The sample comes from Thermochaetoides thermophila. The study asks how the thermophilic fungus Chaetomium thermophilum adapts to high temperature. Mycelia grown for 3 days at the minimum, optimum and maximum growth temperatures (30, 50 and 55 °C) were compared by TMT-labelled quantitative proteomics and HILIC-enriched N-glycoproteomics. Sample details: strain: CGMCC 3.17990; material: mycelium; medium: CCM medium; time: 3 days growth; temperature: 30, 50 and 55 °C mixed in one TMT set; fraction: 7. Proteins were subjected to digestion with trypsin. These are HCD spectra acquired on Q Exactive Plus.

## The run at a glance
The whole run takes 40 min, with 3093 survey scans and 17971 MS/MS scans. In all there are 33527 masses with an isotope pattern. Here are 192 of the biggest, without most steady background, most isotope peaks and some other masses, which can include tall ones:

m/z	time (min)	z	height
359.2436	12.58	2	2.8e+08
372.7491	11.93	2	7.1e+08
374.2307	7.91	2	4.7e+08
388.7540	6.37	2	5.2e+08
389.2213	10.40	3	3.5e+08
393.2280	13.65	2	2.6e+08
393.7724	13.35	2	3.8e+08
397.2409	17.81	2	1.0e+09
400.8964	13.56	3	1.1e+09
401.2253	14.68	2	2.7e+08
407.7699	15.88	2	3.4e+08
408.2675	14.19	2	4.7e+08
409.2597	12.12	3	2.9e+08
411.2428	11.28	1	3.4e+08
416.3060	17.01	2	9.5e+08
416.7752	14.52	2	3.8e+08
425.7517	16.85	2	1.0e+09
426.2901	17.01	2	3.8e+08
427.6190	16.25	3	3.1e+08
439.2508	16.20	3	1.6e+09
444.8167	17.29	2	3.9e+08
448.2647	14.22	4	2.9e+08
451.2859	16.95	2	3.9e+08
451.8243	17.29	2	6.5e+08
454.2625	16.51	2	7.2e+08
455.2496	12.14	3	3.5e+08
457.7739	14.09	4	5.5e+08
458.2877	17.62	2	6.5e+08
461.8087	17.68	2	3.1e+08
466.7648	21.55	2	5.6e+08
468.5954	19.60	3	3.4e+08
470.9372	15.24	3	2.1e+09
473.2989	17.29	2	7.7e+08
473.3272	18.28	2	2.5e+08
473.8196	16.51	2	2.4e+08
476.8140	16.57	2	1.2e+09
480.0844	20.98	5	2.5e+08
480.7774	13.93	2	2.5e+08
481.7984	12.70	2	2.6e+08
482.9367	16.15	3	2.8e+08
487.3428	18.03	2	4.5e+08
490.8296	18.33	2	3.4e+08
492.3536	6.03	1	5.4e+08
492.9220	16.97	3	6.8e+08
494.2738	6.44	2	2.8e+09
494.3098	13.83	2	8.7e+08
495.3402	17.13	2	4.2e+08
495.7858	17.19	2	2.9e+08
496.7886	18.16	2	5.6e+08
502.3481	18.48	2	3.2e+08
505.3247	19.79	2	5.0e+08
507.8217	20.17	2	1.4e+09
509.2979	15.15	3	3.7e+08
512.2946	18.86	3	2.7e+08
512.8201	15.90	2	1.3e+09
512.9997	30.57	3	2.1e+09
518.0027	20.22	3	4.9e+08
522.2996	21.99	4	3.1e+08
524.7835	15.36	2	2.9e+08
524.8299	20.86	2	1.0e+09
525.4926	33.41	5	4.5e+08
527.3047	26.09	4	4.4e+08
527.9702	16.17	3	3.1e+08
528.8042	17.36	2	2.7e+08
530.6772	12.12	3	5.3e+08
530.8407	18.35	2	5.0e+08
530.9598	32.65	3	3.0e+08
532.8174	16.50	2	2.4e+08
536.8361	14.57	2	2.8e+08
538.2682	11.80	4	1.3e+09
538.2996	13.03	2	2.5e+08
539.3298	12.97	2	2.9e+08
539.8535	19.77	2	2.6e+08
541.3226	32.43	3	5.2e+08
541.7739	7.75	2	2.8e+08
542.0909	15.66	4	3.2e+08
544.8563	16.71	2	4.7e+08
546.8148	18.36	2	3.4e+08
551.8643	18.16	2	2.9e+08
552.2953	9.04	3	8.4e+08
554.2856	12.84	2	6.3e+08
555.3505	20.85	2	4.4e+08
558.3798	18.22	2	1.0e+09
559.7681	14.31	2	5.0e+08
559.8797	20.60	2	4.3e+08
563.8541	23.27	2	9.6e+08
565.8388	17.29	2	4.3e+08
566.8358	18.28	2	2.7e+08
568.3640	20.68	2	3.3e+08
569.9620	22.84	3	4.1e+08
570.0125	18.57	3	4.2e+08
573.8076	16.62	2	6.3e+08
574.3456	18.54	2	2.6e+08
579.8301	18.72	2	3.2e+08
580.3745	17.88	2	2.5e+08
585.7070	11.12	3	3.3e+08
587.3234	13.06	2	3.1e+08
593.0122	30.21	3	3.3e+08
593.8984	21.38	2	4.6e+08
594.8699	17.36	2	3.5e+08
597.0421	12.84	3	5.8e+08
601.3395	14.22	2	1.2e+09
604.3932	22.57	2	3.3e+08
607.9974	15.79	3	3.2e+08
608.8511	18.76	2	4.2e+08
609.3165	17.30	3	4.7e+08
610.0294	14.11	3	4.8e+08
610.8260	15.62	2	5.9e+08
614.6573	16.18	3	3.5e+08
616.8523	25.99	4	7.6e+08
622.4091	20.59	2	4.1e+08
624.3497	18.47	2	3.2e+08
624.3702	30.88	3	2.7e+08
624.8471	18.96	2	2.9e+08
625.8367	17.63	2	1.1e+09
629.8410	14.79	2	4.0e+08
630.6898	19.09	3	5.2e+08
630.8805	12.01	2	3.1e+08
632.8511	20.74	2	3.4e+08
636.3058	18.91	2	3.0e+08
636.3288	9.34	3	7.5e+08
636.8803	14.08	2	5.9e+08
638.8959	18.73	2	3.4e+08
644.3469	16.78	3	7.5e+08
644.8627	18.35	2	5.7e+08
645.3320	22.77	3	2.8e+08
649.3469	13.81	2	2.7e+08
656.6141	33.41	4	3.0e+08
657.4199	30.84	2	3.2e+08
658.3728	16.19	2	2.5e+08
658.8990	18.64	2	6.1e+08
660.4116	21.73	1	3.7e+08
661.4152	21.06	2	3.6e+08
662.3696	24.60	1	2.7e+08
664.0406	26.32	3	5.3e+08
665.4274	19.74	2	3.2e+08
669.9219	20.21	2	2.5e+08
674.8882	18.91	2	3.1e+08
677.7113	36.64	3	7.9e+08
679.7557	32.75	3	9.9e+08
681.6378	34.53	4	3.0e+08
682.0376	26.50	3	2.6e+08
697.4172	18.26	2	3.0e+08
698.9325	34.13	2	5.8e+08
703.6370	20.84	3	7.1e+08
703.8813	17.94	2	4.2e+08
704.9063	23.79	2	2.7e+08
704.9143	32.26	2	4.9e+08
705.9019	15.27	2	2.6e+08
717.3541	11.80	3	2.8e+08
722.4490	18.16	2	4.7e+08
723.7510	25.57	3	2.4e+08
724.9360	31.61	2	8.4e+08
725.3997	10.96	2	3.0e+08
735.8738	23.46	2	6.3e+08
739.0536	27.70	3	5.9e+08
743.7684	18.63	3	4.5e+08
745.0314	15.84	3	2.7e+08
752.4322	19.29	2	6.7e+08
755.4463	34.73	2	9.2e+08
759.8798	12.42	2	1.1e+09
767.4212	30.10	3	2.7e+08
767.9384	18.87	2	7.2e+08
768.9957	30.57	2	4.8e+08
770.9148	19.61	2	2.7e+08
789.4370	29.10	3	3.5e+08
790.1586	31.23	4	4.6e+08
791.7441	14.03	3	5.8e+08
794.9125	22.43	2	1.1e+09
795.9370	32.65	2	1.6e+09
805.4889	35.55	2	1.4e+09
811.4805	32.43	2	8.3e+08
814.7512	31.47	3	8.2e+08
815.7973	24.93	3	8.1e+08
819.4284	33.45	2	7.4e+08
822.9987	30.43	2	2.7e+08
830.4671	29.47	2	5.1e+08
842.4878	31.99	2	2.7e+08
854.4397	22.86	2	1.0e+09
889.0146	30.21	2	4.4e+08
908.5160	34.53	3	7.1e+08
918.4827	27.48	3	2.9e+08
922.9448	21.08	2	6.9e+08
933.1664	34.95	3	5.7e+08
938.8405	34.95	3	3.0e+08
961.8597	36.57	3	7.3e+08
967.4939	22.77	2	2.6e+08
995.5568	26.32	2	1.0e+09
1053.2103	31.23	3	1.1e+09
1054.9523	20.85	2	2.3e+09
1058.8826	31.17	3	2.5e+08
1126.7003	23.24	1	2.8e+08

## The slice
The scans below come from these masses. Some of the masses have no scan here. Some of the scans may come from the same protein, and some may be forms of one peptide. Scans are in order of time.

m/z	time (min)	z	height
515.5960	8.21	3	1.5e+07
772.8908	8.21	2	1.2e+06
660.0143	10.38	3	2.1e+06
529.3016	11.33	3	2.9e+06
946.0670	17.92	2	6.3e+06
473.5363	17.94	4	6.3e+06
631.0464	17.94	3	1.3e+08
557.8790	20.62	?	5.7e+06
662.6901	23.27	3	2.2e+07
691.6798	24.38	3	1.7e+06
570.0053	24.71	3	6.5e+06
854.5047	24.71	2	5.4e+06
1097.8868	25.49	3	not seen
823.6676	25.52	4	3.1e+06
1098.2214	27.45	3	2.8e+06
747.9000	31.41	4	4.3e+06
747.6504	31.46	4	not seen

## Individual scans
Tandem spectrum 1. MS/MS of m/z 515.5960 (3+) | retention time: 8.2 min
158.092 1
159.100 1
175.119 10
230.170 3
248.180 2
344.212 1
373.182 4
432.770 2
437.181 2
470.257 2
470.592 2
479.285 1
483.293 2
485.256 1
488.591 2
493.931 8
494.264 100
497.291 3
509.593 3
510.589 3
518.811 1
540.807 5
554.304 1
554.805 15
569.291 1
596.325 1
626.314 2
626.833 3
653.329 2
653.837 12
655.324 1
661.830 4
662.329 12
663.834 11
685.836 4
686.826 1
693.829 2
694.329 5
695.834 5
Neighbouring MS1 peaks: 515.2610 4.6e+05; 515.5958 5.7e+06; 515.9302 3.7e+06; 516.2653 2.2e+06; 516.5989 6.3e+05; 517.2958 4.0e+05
Best candidate: [TMT6plex]-NYK[TMT6plex]EDM[Oxidation]DR
Confidence: 99%
Close rivals: n/a
Protein: Proteasome subunit alpha type (CTHT_0069850, G0SHF6, Chaetomium thermophilum)
Peak annotations:
175.119 y1+
437.181 y3+
344.212 b1+
432.770 b3++
497.291 b4++
554.805 b5++
685.836 b7++
158.092 y1-NH3+
373.182 y3-CH4SO+
479.285 a2+
494.264 p-CH4SO+++
509.593 p-H2O+++
230.170 whole tag

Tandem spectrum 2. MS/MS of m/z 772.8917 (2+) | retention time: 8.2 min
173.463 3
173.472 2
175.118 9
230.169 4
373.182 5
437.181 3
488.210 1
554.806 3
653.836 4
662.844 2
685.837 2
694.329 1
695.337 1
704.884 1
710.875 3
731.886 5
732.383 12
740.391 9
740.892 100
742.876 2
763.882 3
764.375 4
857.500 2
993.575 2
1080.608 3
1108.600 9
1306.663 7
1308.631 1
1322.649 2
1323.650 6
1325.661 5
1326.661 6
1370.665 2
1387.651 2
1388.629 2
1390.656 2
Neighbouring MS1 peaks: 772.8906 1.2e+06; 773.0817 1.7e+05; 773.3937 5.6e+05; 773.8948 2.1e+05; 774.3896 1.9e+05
Same neutral mass as scan 1, in a different charge state and at about the same time. The peaks in common include scan 1's b5++, b7++, y1+ and y3+.
Best candidate: [TMT6plex]-NYK[TMT6plex]EDM[Oxidation]DR
Confidence: 90%
Close rivals: n/a
Protein: Proteasome subunit alpha type (CTHT_0069850, G0SHF6, Chaetomium thermophilum)
Peak annotations:
175.118 y1+
437.181 y3+
993.575 b4+
1108.600 b5+
554.806 b5++
1370.665 b7+
685.837 b7++
373.182 y3-CH4SO+
488.210 y4-CH4SO+
1306.663 b7-CH4SO+
1080.608 a5+
740.892 p-CH4SO++
763.882 p-H2O++
764.375 p-NH3++
230.169 whole tag

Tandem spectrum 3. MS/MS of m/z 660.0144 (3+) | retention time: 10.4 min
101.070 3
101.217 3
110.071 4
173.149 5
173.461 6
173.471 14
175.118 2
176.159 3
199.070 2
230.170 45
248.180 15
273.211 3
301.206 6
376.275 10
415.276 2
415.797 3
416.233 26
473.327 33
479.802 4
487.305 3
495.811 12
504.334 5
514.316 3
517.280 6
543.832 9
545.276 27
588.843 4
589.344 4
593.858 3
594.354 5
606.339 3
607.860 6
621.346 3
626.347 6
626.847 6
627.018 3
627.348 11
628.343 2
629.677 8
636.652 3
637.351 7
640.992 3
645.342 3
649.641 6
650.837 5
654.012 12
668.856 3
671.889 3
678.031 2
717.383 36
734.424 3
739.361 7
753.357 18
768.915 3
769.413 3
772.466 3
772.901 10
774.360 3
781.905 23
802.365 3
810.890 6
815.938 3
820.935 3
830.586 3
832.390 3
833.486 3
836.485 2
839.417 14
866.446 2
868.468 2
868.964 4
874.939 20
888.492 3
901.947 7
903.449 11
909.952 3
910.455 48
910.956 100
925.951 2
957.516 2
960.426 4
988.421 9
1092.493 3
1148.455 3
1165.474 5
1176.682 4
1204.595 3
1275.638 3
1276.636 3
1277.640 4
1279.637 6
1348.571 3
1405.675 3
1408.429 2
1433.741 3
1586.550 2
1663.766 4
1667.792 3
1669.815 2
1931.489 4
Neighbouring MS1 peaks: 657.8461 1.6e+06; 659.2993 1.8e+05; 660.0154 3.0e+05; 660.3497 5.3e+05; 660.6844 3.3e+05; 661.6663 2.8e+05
Best candidate: [TMT6plex]-ADEPC[Carbamidomethyl]GEC[Carbamidomethyl]K[TMT6plex]PK[TMT6plex]
Confidence: 99%
Close rivals: n/a
Protein: Uncharacterized protein (CTHT_0019830, G0S365, Chaetomium thermophilum)
Peak annotations:
376.275 y1+
473.327 y2+
830.586 y3+
415.797 y3++
495.811 y4++
1176.682 y6+
588.843 y6++
668.856 y7++
717.383 y8++
781.905 y9++
839.417 y10++
301.206 b1+
416.233 b2+
545.276 b3+
802.365 b5+
988.421 b7+
1148.455 b8+
753.357 b9++
772.901 y9-H2O++
273.211 a1+
517.280 a3+
774.360 a5+
960.426 a7+
654.012 p-H2O+++
230.170 whole tag
589.344 y6++ M+1

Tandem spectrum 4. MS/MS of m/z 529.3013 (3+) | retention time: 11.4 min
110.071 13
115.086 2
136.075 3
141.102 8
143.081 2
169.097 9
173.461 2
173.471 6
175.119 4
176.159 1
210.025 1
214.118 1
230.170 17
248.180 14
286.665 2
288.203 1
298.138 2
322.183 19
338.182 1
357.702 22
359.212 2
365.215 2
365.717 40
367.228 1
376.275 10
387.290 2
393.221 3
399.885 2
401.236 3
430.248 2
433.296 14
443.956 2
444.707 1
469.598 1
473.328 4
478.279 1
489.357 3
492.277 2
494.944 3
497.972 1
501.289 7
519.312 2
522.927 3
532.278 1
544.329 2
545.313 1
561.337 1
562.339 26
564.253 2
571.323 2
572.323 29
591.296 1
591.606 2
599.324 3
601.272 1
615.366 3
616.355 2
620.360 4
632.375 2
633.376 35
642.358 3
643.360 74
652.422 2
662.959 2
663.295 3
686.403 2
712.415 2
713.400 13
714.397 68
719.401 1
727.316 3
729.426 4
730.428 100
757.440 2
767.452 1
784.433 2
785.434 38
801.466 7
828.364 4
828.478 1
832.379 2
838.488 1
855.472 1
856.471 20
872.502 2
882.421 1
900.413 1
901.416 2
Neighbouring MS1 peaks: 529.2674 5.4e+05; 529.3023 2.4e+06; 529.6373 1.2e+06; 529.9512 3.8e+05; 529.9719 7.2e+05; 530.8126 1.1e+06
Best candidate: [TMT6plex]-EAAAAAAAPAE[Carbamidomethyl]K[TMT6plex]
Confidence: 90%
Close rivals: n/a
Protein: PH domain-containing protein (CTHT_0043960, G0S8Z2, Chaetomium thermophilum)
Peak annotations:
376.275 y1+
562.339 y2+
633.376 y3+
730.428 y4+
365.717 y4++
801.466 y5+
401.236 y5++
872.502 y6+
359.212 b1+
430.248 b2+
501.289 b3+
572.323 b4+
643.360 b5+
714.397 b6+
785.434 b7+
856.471 b8+
544.329 y2-H2O+
545.313 y2-NH3+
615.366 y3-H2O+
616.355 y3-NH3+
712.415 y4-H2O+
713.400 y4-NH3+
784.433 y5-NH3+
855.472 y6-NH3+
686.403 a6+
757.440 a7+
828.478 a8+
115.086 int. AA-CO
141.102 int. AP-CO
143.081 int. AA
169.097 int. AP
214.118 int. AAA
230.170 whole tag

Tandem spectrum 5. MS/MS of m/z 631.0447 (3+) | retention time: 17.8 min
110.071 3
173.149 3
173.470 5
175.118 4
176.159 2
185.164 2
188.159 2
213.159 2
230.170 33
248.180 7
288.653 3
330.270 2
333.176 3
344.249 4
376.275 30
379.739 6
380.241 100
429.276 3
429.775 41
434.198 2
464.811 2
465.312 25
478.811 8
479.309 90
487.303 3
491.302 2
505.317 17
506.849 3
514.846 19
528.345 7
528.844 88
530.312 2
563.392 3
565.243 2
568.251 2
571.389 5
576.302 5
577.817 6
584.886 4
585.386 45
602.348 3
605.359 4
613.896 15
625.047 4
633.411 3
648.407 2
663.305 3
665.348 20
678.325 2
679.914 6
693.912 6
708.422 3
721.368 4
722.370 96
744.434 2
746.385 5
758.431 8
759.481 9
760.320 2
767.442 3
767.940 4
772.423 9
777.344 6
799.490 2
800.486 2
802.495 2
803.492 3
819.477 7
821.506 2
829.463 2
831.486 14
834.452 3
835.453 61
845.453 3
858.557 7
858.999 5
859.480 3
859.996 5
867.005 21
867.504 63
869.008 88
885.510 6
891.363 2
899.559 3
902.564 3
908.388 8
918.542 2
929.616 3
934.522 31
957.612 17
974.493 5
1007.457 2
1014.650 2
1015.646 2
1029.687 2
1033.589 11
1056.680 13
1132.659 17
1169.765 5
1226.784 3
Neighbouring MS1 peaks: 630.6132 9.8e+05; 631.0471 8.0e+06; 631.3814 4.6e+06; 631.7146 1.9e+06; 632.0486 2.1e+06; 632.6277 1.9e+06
Best candidate: [TMT6plex]-GK[TMT6plex]DVVVLGC[Carbamidomethyl]EK[TMT6plex]
Confidence: 99%
Close rivals: n/a
Protein: Proteasome subunit alpha type (CTHT_0069850, G0SHF6, Chaetomium thermophilum)
Peak annotations:
376.275 y1+
505.317 y2+
665.348 y3+
333.176 y3++
722.370 y4+
835.453 y5+
934.522 y6+
1033.589 y7+
1132.659 y8+
759.481 b3+
380.241 b3++
429.775 b4++
957.612 b5+
479.309 b5++
1056.680 b6+
528.844 b6++
1169.765 b7+
585.386 b7++
1226.784 b8+
613.896 b8++
693.912 b9++
758.431 b10++
487.303 y2-H2O+
929.616 a5+
625.047 p-H2O+++
185.164 int. VL-CO
213.159 int. VL
230.170 whole tag

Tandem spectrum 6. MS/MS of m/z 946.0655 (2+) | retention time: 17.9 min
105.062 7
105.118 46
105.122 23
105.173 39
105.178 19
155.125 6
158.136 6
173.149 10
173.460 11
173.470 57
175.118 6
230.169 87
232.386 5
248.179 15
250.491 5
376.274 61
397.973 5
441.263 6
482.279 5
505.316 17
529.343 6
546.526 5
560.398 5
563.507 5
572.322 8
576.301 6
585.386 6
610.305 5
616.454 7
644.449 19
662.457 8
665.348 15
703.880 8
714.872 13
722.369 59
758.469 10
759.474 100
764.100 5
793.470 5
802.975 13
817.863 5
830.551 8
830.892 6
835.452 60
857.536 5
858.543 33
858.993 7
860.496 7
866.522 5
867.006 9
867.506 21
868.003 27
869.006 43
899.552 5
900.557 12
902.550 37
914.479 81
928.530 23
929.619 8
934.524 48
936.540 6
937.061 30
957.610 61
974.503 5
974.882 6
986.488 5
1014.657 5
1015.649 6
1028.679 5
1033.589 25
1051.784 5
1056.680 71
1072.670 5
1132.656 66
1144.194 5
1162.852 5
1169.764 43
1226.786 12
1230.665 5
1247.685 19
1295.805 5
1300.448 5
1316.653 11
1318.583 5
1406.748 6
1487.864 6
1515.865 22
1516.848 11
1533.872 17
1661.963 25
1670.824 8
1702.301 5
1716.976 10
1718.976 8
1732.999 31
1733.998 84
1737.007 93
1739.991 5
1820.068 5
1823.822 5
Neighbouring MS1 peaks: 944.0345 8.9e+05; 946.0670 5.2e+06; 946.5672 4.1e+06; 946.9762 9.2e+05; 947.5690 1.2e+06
Same neutral mass as scan 5, at another charge and at about the same time. Recurring here: scan 5's y1+, y2+, y3+, y4+, y5+, y6+, y7+ and y8+.
Best candidate: [TMT6plex]-GK[TMT6plex]DVVVLGC[Carbamidomethyl]EK[TMT6plex]
Confidence: 99%
Close rivals: n/a
Protein: Proteasome subunit alpha type (CTHT_0069850, G0SHF6, Chaetomium thermophilum)
Peak annotations:
376.274 y1+
505.316 y2+
665.348 y3+
722.369 y4+
835.452 y5+
934.524 y6+
1033.589 y7+
1132.656 y8+
1247.685 y9+
802.975 y10++
644.449 b2+
759.474 b3+
858.543 b4+
957.610 b5+
1056.680 b6+
1169.764 b7+
585.386 b7++
1226.786 b8+
1515.865 b10+
1230.665 y9-NH3+
616.454 a2+
830.551 a4+
929.619 a5+
1028.679 a6+
1487.864 a10+
937.061 p-H2O++
230.169 whole tag

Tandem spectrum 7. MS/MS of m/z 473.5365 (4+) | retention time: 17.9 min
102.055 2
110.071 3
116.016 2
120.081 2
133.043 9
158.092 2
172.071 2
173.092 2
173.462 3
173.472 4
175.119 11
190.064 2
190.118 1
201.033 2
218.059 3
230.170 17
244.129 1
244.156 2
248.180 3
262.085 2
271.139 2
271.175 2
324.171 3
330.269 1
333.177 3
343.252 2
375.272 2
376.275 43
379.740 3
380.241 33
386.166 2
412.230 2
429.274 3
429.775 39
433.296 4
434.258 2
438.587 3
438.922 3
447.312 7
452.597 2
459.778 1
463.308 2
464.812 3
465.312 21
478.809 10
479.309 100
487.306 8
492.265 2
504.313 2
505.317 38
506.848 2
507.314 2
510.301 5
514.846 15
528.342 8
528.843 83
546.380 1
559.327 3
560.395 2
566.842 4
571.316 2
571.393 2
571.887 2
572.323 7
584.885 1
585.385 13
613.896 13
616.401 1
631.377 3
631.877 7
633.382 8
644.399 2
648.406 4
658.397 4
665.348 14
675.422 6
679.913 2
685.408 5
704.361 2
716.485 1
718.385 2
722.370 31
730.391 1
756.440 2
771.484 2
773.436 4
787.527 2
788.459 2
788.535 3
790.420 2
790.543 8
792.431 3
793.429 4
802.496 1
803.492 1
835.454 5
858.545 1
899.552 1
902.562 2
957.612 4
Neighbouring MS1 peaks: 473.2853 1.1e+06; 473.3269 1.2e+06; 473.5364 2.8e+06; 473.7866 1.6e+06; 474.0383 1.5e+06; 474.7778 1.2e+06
The same neutral mass as scan 6, at another charge and at about the same time. Recurring here: scan 6's b4+, b5+, b7++, y1+, y2+, y3+, y4+ and y5+.
Best candidate: [TMT6plex]-GK[TMT6plex]DVVVLGC[Carbamidomethyl]EK[TMT6plex]
Confidence: 99%
Close rivals: n/a
Protein: Proteasome subunit alpha type (CTHT_0069850, G0SHF6, Chaetomium thermophilum)
Peak annotations:
376.275 y1+
505.317 y2+
665.348 y3+
333.177 y3++
722.370 y4+
835.454 y5+
380.241 b3++
858.545 b4+
429.775 b4++
957.612 b5+
479.309 b5++
528.843 b6++
585.385 b7++
613.896 b8++
487.306 y2-H2O+
244.156 y2-H2O++
324.171 y3-H2O++
704.361 y4-H2O+
190.064 int. GC[Carbamidomethyl]-CO
218.059 int. GC[Carbamidomethyl]
102.055 E immonium
133.043 C(cam) immonium
230.170 whole tag

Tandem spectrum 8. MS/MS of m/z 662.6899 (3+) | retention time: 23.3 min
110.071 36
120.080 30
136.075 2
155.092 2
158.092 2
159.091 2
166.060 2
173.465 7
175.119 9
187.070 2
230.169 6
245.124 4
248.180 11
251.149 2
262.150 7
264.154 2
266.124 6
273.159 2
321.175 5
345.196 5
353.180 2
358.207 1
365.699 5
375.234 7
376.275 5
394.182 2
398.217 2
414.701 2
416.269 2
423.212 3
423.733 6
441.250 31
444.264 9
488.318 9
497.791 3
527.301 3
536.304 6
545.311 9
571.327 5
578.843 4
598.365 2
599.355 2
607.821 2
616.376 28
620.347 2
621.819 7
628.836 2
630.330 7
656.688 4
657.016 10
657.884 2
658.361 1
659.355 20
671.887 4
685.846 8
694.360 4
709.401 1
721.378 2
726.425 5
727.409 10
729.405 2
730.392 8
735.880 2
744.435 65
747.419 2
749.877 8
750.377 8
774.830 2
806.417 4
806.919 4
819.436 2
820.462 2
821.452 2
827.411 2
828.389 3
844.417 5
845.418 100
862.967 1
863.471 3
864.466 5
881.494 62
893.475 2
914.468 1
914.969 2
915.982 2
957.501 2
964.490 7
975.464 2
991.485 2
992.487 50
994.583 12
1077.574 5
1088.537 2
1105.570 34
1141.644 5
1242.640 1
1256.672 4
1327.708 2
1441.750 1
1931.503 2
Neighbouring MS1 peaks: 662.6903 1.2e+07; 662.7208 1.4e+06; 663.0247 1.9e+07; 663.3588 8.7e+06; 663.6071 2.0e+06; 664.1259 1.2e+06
Best candidate: [TMT6plex]-DVTNADFLHQQLLSR
Confidence: 99%
Close rivals: n/a
Protein: EKC/KEOPS complex subunit CGI121 (CTHT_0074650, G0SI63, Chaetomium thermophilum)
Peak annotations:
175.119 y1+
262.150 y2+
375.234 y3+
488.318 y4+
616.376 y5+
744.435 y6+
881.494 y7+
441.250 y7++
994.583 y8+
497.791 y8++
1141.644 y9+
571.327 y9++
1256.672 y10+
628.836 y10++
1327.708 y11+
1441.750 y12+
721.378 y12++
345.196 b1+
444.264 b2+
545.311 b3+
659.355 b4+
730.392 b5+
845.418 b6+
992.487 b7+
1105.570 b8+
1242.640 b9+
621.819 b9++
685.846 b10++
749.877 b11++
806.417 b12++
862.967 b13++
158.092 y1-NH3+
245.124 y2-NH3+
358.207 y3-NH3+
598.365 y5-H2O+
599.355 y5-NH3+
726.425 y6-H2O+
727.409 y6-NH3+
864.466 y7-NH3+
527.301 b3-H2O+
827.411 b6-H2O+
828.389 b6-NH3+
975.464 b7-NH3+
1088.537 b8-NH3+
416.269 a2+
964.490 a7+
1077.574 a8+
656.688 p-H2O+++
657.016 p-NH3+++
187.070 int. AD
251.149 int. LH
266.124 int. HQ
394.182 int. HQQ
398.217 int. FLH
110.071 H immonium
120.080 F immonium
230.169 whole tag
750.377 b11++ M+1
806.919 b12++ M+1
863.471 b13++ M+1

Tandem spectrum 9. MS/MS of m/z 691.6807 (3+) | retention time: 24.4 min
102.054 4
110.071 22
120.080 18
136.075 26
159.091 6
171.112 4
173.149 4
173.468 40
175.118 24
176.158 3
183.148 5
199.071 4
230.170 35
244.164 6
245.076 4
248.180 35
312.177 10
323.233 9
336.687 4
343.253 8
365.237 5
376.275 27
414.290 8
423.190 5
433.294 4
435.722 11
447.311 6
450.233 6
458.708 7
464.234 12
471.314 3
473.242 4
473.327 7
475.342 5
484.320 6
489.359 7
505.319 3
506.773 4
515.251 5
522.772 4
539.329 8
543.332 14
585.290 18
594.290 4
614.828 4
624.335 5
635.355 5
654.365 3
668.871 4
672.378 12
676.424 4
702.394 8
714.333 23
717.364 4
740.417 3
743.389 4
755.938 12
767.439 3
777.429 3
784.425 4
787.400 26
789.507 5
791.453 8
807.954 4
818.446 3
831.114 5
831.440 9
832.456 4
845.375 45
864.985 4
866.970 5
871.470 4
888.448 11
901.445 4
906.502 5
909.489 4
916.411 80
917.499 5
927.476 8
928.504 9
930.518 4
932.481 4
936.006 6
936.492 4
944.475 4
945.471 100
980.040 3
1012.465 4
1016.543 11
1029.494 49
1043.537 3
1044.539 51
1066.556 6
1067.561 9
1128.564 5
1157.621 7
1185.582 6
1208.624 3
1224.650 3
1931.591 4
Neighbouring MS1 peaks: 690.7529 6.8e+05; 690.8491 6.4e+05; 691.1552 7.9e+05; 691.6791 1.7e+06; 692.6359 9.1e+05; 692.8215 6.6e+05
Best candidate: [TMT6plex]-LAEEDTGVLAMEC[Carbamidomethyl]LHR
Confidence: 99%
Close rivals: n/a
Protein: Protein EFR3 (CTHT_0008180, G0RZZ6, Chaetomium thermophilum)
Peak annotations:
175.118 y1+
312.177 y2+
585.290 y4+
714.333 y5+
845.375 y6+
423.190 y6++
916.411 y7+
458.708 y7++
1029.494 y8+
515.251 y8++
1128.564 y9+
1185.582 y10+
343.253 b1+
414.290 b2+
543.332 b3+
672.378 b4+
787.400 b5+
888.448 b6+
945.471 b7+
1044.539 b8+
1157.621 b9+
1012.465 y8-NH3+
654.365 b4-H2O+
1016.543 a8+
245.076 int. ED
102.054 E immonium
110.071 H immonium
230.170 whole tag

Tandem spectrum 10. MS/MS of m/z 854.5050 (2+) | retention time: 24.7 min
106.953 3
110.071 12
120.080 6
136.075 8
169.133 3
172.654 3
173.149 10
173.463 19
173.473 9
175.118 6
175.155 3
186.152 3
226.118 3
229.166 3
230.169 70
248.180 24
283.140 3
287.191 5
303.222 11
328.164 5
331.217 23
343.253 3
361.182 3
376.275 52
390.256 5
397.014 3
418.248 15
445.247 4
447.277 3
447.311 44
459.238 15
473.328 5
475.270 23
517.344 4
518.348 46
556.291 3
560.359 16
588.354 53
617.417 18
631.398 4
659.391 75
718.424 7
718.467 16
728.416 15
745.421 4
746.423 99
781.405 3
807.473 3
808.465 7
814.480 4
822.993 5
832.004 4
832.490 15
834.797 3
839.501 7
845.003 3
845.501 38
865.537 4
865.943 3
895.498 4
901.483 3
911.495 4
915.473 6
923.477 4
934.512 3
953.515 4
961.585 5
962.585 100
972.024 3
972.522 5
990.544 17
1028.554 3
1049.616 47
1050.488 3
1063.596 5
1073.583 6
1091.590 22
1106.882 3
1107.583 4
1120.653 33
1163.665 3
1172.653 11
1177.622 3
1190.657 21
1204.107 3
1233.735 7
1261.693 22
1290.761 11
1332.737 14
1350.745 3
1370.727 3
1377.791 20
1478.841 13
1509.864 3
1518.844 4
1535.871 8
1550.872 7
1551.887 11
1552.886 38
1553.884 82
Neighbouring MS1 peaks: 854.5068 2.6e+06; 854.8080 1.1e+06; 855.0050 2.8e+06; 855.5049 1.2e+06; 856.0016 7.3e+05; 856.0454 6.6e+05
Best candidate: [TMT6plex]-TSGLASPFTVAAK[TMT6plex]
Confidence: 99%
Close rivals: n/a
Protein: Amino acid permease-like protein (CTHT_0021660, G0S3L2, Chaetomium thermophilum)
Peak annotations:
376.275 y1+
447.311 y2+
518.348 y3+
617.417 y4+
718.467 y5+
865.537 y6+
962.585 y7+
1049.616 y8+
1120.653 y9+
1233.735 y10+
1290.761 y11+
1377.791 y12+
331.217 b1+
418.248 b2+
475.270 b3+
588.354 b4+
659.391 b5+
746.423 b6+
990.544 b8+
1091.590 b9+
1190.657 b10+
1261.693 b11+
1332.737 b12+
728.416 b6-H2O+
1073.583 b9-H2O+
1172.653 b10-H2O+
303.222 a1+
390.256 a2+
447.277 a3+
560.359 a4+
631.398 a5+
718.424 a6+
1063.596 a9+
845.501 p-H2O++
120.080 F immonium
230.169 whole tag

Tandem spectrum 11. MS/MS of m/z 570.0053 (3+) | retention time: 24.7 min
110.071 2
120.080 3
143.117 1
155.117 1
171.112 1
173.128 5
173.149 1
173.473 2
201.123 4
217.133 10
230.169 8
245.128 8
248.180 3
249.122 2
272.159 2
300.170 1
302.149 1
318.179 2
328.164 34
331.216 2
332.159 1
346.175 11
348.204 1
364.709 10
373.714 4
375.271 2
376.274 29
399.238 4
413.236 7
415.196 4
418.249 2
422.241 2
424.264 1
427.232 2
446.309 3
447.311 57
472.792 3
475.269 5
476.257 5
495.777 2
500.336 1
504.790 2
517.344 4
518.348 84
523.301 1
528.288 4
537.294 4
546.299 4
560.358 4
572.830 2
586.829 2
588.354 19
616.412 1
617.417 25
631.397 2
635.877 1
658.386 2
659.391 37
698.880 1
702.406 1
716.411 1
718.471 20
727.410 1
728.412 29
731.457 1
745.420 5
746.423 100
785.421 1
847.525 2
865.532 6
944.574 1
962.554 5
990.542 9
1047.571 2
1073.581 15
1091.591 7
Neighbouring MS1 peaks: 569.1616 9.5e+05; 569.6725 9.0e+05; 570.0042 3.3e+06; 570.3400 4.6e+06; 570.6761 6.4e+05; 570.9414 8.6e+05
The same neutral mass as scan 10, at another charge and at about the same time. Recurring here: that scan's b6+, b8+, b9+, y1+, y2+, y3+, y4+ and y6+.
Best candidate: [TMT6plex]-TSGLASPFTVAAK[TMT6plex]
Confidence: 99%
Close rivals: n/a
Protein: Amino acid permease-like protein (CTHT_0021660, G0S3L2, Chaetomium thermophilum)
Peak annotations:
376.274 y1+
447.311 y2+
518.348 y3+
617.417 y4+
865.532 y6+
331.216 b1+
418.249 b2+
475.269 b3+
588.354 b4+
659.391 b5+
746.423 b6+
990.542 b8+
1091.591 b9+
500.336 y3-H2O+
847.525 y6-H2O+
424.264 y6-H2O++
944.574 y7-H2O+
472.792 y7-H2O++
728.412 b6-H2O+
1073.581 b9-H2O+
560.358 a4+
631.397 a5+
962.554 a8+
143.117 int. GL-CO
171.112 int. GL
173.128 int. TV-CO
201.123 int. TV
217.133 int. PF-CO
245.128 int. PF
249.122 int. FT
272.159 int. LAS
328.164 int. PFT-H2O
332.159 int. SPF
346.175 int. PFT
120.080 F immonium
230.169 whole tag

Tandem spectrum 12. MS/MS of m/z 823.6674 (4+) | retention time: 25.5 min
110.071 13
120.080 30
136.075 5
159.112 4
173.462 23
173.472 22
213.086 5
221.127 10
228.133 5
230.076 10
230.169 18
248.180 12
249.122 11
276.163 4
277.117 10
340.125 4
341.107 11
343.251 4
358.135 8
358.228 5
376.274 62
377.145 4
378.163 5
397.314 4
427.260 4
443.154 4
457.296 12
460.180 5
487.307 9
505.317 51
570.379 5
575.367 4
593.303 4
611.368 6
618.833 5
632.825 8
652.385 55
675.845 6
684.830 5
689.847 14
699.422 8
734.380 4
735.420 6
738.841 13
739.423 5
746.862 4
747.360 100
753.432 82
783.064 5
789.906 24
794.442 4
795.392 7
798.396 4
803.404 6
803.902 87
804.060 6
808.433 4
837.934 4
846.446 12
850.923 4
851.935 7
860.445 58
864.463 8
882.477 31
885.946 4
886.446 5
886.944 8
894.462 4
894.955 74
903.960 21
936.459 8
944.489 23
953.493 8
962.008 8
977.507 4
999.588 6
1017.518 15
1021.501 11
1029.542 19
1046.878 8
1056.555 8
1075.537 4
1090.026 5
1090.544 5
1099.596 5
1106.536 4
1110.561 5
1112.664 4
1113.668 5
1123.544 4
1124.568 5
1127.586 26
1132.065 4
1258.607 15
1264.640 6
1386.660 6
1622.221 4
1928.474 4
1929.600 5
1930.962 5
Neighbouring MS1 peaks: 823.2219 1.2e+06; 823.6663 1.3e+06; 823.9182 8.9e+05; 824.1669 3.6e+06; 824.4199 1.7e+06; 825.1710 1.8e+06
Best candidate: [TMT6plex]-QVIEENNAHNDLISVQNN[Deamidated]FETFEK[TMT6plex]
Confidence: 50%
Close rivals: [TMT6plex]-QVIEENNAHNDLISVQN[Deamidated]NFETFEK[TMT6plex] (confidence 40%)
Protein: PH domain-containing protein (CTHT_0043960, G0S8Z2, Chaetomium thermophilum)
Peak annotations for the leading candidate:
376.274 y1+
505.317 y2+
652.385 y3+
753.432 y4+
882.477 y5+
1029.542 y6+
1258.607 y8+
1386.660 y9+
358.228 b1+
457.296 b2+
570.379 b3+
699.422 b4+
1056.555 b7+
1127.586 b8+
1264.640 b9+
632.825 b9++
689.847 b10++
747.360 b11++
803.902 b12++
860.445 b13++
903.960 b14++
953.493 b15++
1017.518 b16++
1132.065 b18++
487.307 y2-H2O+
735.420 y4-H2O+
864.463 y5-H2O+
684.830 y9-H2O++
1110.561 b8-NH3+
738.841 b11-NH3++
795.392 b12-NH3++
851.935 b13-NH3++
894.955 b14-H2O++
944.489 b15-H2O++
1123.544 b18-NH3++
1099.596 a8+
221.127 int. TF-CO
228.133 int. VQ
230.076 int. ND
249.122 int. TF
277.117 int. FE
340.125 int. ENN-H2O
358.135 int. ENN
377.145 int. NN[Deamidated]F
378.163 int. FET
110.071 H immonium
120.080 F immonium
230.169 whole tag

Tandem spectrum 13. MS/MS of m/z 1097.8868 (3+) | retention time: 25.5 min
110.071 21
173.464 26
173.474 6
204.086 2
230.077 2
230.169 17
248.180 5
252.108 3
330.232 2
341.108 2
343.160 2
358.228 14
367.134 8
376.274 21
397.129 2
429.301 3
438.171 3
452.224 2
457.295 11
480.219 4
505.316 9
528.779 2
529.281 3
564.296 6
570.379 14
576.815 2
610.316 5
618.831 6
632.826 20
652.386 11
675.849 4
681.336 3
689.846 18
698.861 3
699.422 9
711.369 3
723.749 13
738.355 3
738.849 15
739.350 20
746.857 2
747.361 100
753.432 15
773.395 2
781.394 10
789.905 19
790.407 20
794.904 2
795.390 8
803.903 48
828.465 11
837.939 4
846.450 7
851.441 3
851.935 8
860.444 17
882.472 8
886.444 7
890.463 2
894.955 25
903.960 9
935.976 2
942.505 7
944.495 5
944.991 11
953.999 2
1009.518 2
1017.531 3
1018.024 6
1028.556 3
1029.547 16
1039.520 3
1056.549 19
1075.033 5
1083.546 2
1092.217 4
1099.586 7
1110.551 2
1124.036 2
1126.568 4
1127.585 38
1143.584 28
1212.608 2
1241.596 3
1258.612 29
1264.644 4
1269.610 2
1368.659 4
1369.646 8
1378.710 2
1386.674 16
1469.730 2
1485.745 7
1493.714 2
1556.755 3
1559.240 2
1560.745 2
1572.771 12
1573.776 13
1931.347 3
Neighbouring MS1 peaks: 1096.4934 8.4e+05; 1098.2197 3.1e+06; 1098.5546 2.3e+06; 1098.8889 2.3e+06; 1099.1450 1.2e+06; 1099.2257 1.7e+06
Best candidate: [TMT6plex]-QVIEENNAHNDLISVQN[Deamidated]NFETFEK[TMT6plex]
Confidence: 98%
Close rivals: n/a
Protein: PH domain-containing protein (CTHT_0043960, G0S8Z2, Chaetomium thermophilum)
Peak annotations:
376.274 y1+
505.316 y2+
652.386 y3+
753.432 y4+
882.472 y5+
1029.547 y6+
1143.584 y7+
1258.612 y8+
1386.674 y9+
1485.745 y10+
1572.771 y11+
358.228 b1+
457.295 b2+
570.379 b3+
699.422 b4+
828.465 b5+
942.505 b6+
1056.549 b7+
1127.585 b8+
1264.644 b9+
632.826 b9++
689.846 b10++
1493.714 b11+
747.361 b11++
803.903 b12++
860.444 b13++
903.960 b14++
1017.531 b16++
1075.033 b17++
1126.568 y7-NH3+
1241.596 y8-NH3+
1368.659 y9-H2O+
1369.646 y9-NH3+
1039.520 b7-NH3+
1110.551 b8-NH3+
681.336 b10-NH3++
738.355 b11-H2O++
738.849 b11-NH3++
794.904 b12-H2O++
795.390 b12-NH3++
851.441 b13-H2O++
851.935 b13-NH3++
894.955 b14-H2O++
944.495 b15-H2O++
330.232 a1+
429.301 a2+
1028.556 a7+
1099.586 a8+
1092.217 p-NH3+++
230.077 int. ND
252.108 int. HN
343.160 int. NDL
367.134 int. HND
438.171 int. AHND
480.219 int. HNDL
110.071 H immonium
230.169 whole tag
739.350 b11-NH3++ M+1
1018.024 b16++ M+1
1573.776 y11+ M+1

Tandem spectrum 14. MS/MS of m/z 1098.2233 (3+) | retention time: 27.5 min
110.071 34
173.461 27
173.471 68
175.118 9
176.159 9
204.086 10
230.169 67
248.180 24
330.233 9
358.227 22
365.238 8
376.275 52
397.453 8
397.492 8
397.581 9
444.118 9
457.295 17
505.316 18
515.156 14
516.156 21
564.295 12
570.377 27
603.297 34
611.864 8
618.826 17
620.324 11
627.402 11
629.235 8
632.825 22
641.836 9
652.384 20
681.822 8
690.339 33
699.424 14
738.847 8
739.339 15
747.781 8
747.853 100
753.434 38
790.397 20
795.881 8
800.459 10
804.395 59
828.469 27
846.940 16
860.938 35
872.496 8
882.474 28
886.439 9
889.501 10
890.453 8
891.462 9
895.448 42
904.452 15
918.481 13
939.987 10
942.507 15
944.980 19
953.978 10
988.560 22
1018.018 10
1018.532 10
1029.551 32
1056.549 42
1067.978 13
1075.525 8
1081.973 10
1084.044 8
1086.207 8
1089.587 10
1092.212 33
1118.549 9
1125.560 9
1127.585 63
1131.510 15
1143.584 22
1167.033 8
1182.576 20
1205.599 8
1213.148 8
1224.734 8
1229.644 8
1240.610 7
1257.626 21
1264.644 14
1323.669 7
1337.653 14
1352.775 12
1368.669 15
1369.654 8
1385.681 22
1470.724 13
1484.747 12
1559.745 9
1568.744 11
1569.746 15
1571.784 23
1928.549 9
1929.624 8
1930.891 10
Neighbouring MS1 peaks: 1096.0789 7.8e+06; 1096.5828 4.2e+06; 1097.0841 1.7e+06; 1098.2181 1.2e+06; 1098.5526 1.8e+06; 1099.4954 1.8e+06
Best candidate: [TMT6plex]-QVIEENNAHN[Deamidated]DLISVQNNFETFEK[TMT6plex] isolated at M+1
Confidence: 90%
Close rivals: n/a
Protein: PH domain-containing protein (CTHT_0043960, G0S8Z2, Chaetomium thermophilum)
Peak annotations:
376.275 y1+
505.316 y2+
652.384 y3+
753.434 y4+
882.474 y5+
1029.551 y6+
1143.584 y7+
1257.626 y8+
1385.681 y9+
1484.747 y10+
1571.784 y11+
1118.549 y17++
358.227 b1+
457.295 b2+
570.377 b3+
699.424 b4+
828.469 b5+
942.507 b6+
1056.549 b7+
1127.585 b8+
1264.644 b9+
632.825 b9++
690.339 b10++
747.853 b11++
804.395 b12++
860.938 b13++
904.452 b14++
953.978 b15++
1018.018 b16++
1205.599 b19++
1240.610 y8-NH3+
1368.669 y9-NH3+
681.822 b10-NH3++
738.847 b11-H2O++
739.339 b11-NH3++
795.881 b12-NH3++
895.448 b14-H2O++
944.980 b15-H2O++
330.233 a1+
1092.212 p-NH3+++
110.071 H immonium
230.169 whole tag

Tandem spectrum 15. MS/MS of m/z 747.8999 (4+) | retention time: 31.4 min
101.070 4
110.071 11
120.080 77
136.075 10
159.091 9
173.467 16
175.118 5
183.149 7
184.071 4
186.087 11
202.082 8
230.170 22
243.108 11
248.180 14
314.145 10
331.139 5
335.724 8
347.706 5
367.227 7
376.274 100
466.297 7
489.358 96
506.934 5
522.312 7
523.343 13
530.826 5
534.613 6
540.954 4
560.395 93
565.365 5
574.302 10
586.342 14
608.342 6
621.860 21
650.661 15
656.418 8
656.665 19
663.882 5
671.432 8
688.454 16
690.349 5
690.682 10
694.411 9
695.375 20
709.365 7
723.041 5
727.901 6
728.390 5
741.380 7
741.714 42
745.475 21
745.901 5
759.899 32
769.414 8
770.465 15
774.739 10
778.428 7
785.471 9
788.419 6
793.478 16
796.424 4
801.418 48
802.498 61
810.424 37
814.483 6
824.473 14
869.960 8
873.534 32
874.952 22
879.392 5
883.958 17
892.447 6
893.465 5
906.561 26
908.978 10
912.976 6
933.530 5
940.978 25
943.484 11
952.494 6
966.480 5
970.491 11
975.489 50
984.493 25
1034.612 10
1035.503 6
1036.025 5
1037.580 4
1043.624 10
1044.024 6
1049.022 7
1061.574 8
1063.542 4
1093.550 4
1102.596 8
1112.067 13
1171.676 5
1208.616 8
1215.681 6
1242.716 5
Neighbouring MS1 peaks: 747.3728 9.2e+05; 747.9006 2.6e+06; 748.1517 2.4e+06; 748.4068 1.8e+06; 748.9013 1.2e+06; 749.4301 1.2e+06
Best candidate: [TMT6plex]-HVVEVLHQAM[Oxidation]ETFNSFAGGQALK[TMT6plex] isolated at M+1
Confidence: 99%
Close rivals: n/a
Protein: PH domain-containing protein (CTHT_0043960, G0S8Z2, Chaetomium thermophilum)
Peak annotations:
376.274 y1+
489.358 y2+
560.395 y3+
688.454 y4+
745.475 y5+
802.498 y6+
873.534 y7+
367.227 b1+
466.297 b2+
565.365 b3+
694.411 b4+
347.706 b4++
793.478 b5+
906.561 b6+
1043.624 b7+
522.312 b7++
1171.676 b8+
586.342 b8++
1242.716 b9+
621.860 b9++
695.375 b10++
759.899 b11++
506.934 b11+++
810.424 b12++
883.958 b13++
940.978 b14++
984.493 b15++
656.665 b15+++
1093.550 b17++
671.432 y4-NH3+
785.471 y6-NH3+
801.418 b12-H2O++
874.952 b13-H2O++
975.489 b15-H2O++
1049.022 b16-H2O++
184.071 int. NS-H2O
186.087 int. GQ
202.082 int. NS
243.108 int. GGQ
314.145 int. AGGQ
101.070 Q immonium
110.071 H immonium
120.080 F immonium
230.170 whole tag

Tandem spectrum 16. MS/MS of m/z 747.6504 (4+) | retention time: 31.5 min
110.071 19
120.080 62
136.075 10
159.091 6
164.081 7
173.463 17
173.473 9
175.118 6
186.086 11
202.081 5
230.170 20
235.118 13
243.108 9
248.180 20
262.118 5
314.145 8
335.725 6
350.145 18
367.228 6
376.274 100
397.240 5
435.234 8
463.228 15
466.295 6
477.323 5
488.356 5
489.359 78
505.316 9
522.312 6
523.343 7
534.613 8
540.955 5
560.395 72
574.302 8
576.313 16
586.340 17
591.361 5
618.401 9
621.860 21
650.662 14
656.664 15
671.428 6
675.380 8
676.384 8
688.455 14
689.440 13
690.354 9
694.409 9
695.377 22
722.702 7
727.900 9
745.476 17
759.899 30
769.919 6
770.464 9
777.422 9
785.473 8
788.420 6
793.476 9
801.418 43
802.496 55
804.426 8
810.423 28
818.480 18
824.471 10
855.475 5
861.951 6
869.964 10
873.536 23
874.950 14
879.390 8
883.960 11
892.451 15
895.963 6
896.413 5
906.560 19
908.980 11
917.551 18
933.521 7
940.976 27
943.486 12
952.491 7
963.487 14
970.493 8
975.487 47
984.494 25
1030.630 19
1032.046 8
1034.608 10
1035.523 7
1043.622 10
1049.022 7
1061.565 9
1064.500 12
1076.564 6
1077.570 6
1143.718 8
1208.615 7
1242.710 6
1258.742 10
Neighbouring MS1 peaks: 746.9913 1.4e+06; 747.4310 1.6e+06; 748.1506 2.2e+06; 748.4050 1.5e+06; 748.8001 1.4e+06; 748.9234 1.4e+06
Best candidate: [TMT6plex]-HVVEVLHQAM[Oxidation]ETFNSFAGGQALK[TMT6plex]
Confidence: 99%
Close rivals: n/a
Protein: PH domain-containing protein (CTHT_0043960, G0S8Z2, Chaetomium thermophilum)
Peak annotations:
376.274 y1+
489.359 y2+
560.395 y3+
688.455 y4+
745.476 y5+
802.496 y6+
873.536 y7+
367.228 b1+
466.295 b2+
694.409 b4+
793.476 b5+
397.240 b5++
906.560 b6+
1043.622 b7+
522.312 b7++
586.340 b8++
1242.710 b9+
621.860 b9++
695.377 b10++
759.899 b11++
810.423 b12++
883.960 b13++
940.976 b14++
984.494 b15++
656.664 b15+++
671.428 y4-NH3+
785.473 y6-NH3+
801.418 b12-H2O++
874.950 b13-H2O++
975.487 b15-H2O++
1049.022 b16-H2O++
186.086 int. GQ
202.081 int. NS
243.108 int. GGQ
262.118 int. FN
314.145 int. AGGQ
110.071 H immonium
120.080 F immonium
230.170 whole tag

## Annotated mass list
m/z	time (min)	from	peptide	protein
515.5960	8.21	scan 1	[TMT6plex]-NYK[TMT6plex]EDM[Oxidation]DR	Proteasome subunit alpha type (G0SHF6)
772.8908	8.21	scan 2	[TMT6plex]-NYK[TMT6plex]EDM[Oxidation]DR	Proteasome subunit alpha type (G0SHF6)
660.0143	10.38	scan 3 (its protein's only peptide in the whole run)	[TMT6plex]-ADEPC[Carbamidomethyl]GEC[Carbamidomethyl]K[TMT6plex]PK[TMT6plex]	Uncharacterized protein (G0S365) (rests on one peptide)
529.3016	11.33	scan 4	[TMT6plex]-EAAAAAAAPAE[Carbamidomethyl]K[TMT6plex]	PH domain-containing protein (G0S8Z2)
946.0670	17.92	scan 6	[TMT6plex]-GK[TMT6plex]DVVVLGC[Carbamidomethyl]EK[TMT6plex]	Proteasome subunit alpha type (G0SHF6)
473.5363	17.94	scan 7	[TMT6plex]-GK[TMT6plex]DVVVLGC[Carbamidomethyl]EK[TMT6plex]	Proteasome subunit alpha type (G0SHF6)
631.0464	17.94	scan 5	[TMT6plex]-GK[TMT6plex]DVVVLGC[Carbamidomethyl]EK[TMT6plex]	Proteasome subunit alpha type (G0SHF6)
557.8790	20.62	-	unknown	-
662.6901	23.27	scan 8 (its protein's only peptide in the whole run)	[TMT6plex]-DVTNADFLHQQLLSR	EKC/KEOPS complex subunit CGI121 (G0SI63) (rests on one peptide)
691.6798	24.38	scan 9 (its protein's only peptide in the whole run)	[TMT6plex]-LAEEDTGVLAMEC[Carbamidomethyl]LHR	Protein EFR3 (G0RZZ6) (rests on one peptide)
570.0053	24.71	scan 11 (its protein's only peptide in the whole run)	[TMT6plex]-TSGLASPFTVAAK[TMT6plex]	Amino acid permease-like protein (G0S3L2) (rests on one peptide)
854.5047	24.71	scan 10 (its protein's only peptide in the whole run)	[TMT6plex]-TSGLASPFTVAAK[TMT6plex]	Amino acid permease-like protein (G0S3L2) (rests on one peptide)
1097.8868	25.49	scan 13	[TMT6plex]-QVIEENNAHNDLISVQN[Deamidated]NFETFEK[TMT6plex]	PH domain-containing protein (G0S8Z2)
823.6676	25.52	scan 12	[TMT6plex]-QVIEENNAHNDLISVQNN[Deamidated]FETFEK[TMT6plex] (uncertain)	PH domain-containing protein (G0S8Z2)
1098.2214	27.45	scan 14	[TMT6plex]-QVIEENNAHN[Deamidated]DLISVQNNFETFEK[TMT6plex] isolated at M+1	PH domain-containing protein (G0S8Z2)
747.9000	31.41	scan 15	[TMT6plex]-HVVEVLHQAM[Oxidation]ETFNSFAGGQALK[TMT6plex] isolated at M+1	PH domain-containing protein (G0S8Z2)
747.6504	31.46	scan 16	[TMT6plex]-HVVEVLHQAM[Oxidation]ETFNSFAGGQALK[TMT6plex]	PH domain-containing protein (G0S8Z2)

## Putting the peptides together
- Scans 1, 2, 5, 6 and 7: 2 peptides of Proteasome subunit alpha type (CTHT_0069850, G0SHF6, Chaetomium thermophilum). These scans cover residues 39-49 and 179-186 of its 269 residues.
- Scans 4, 12, 13, 14, 15 and 16: 3 peptides of PH domain-containing protein (CTHT_0043960, G0S8Z2, Chaetomium thermophilum). These scans cover residues 262-308 and 533-544 of its 550 residues.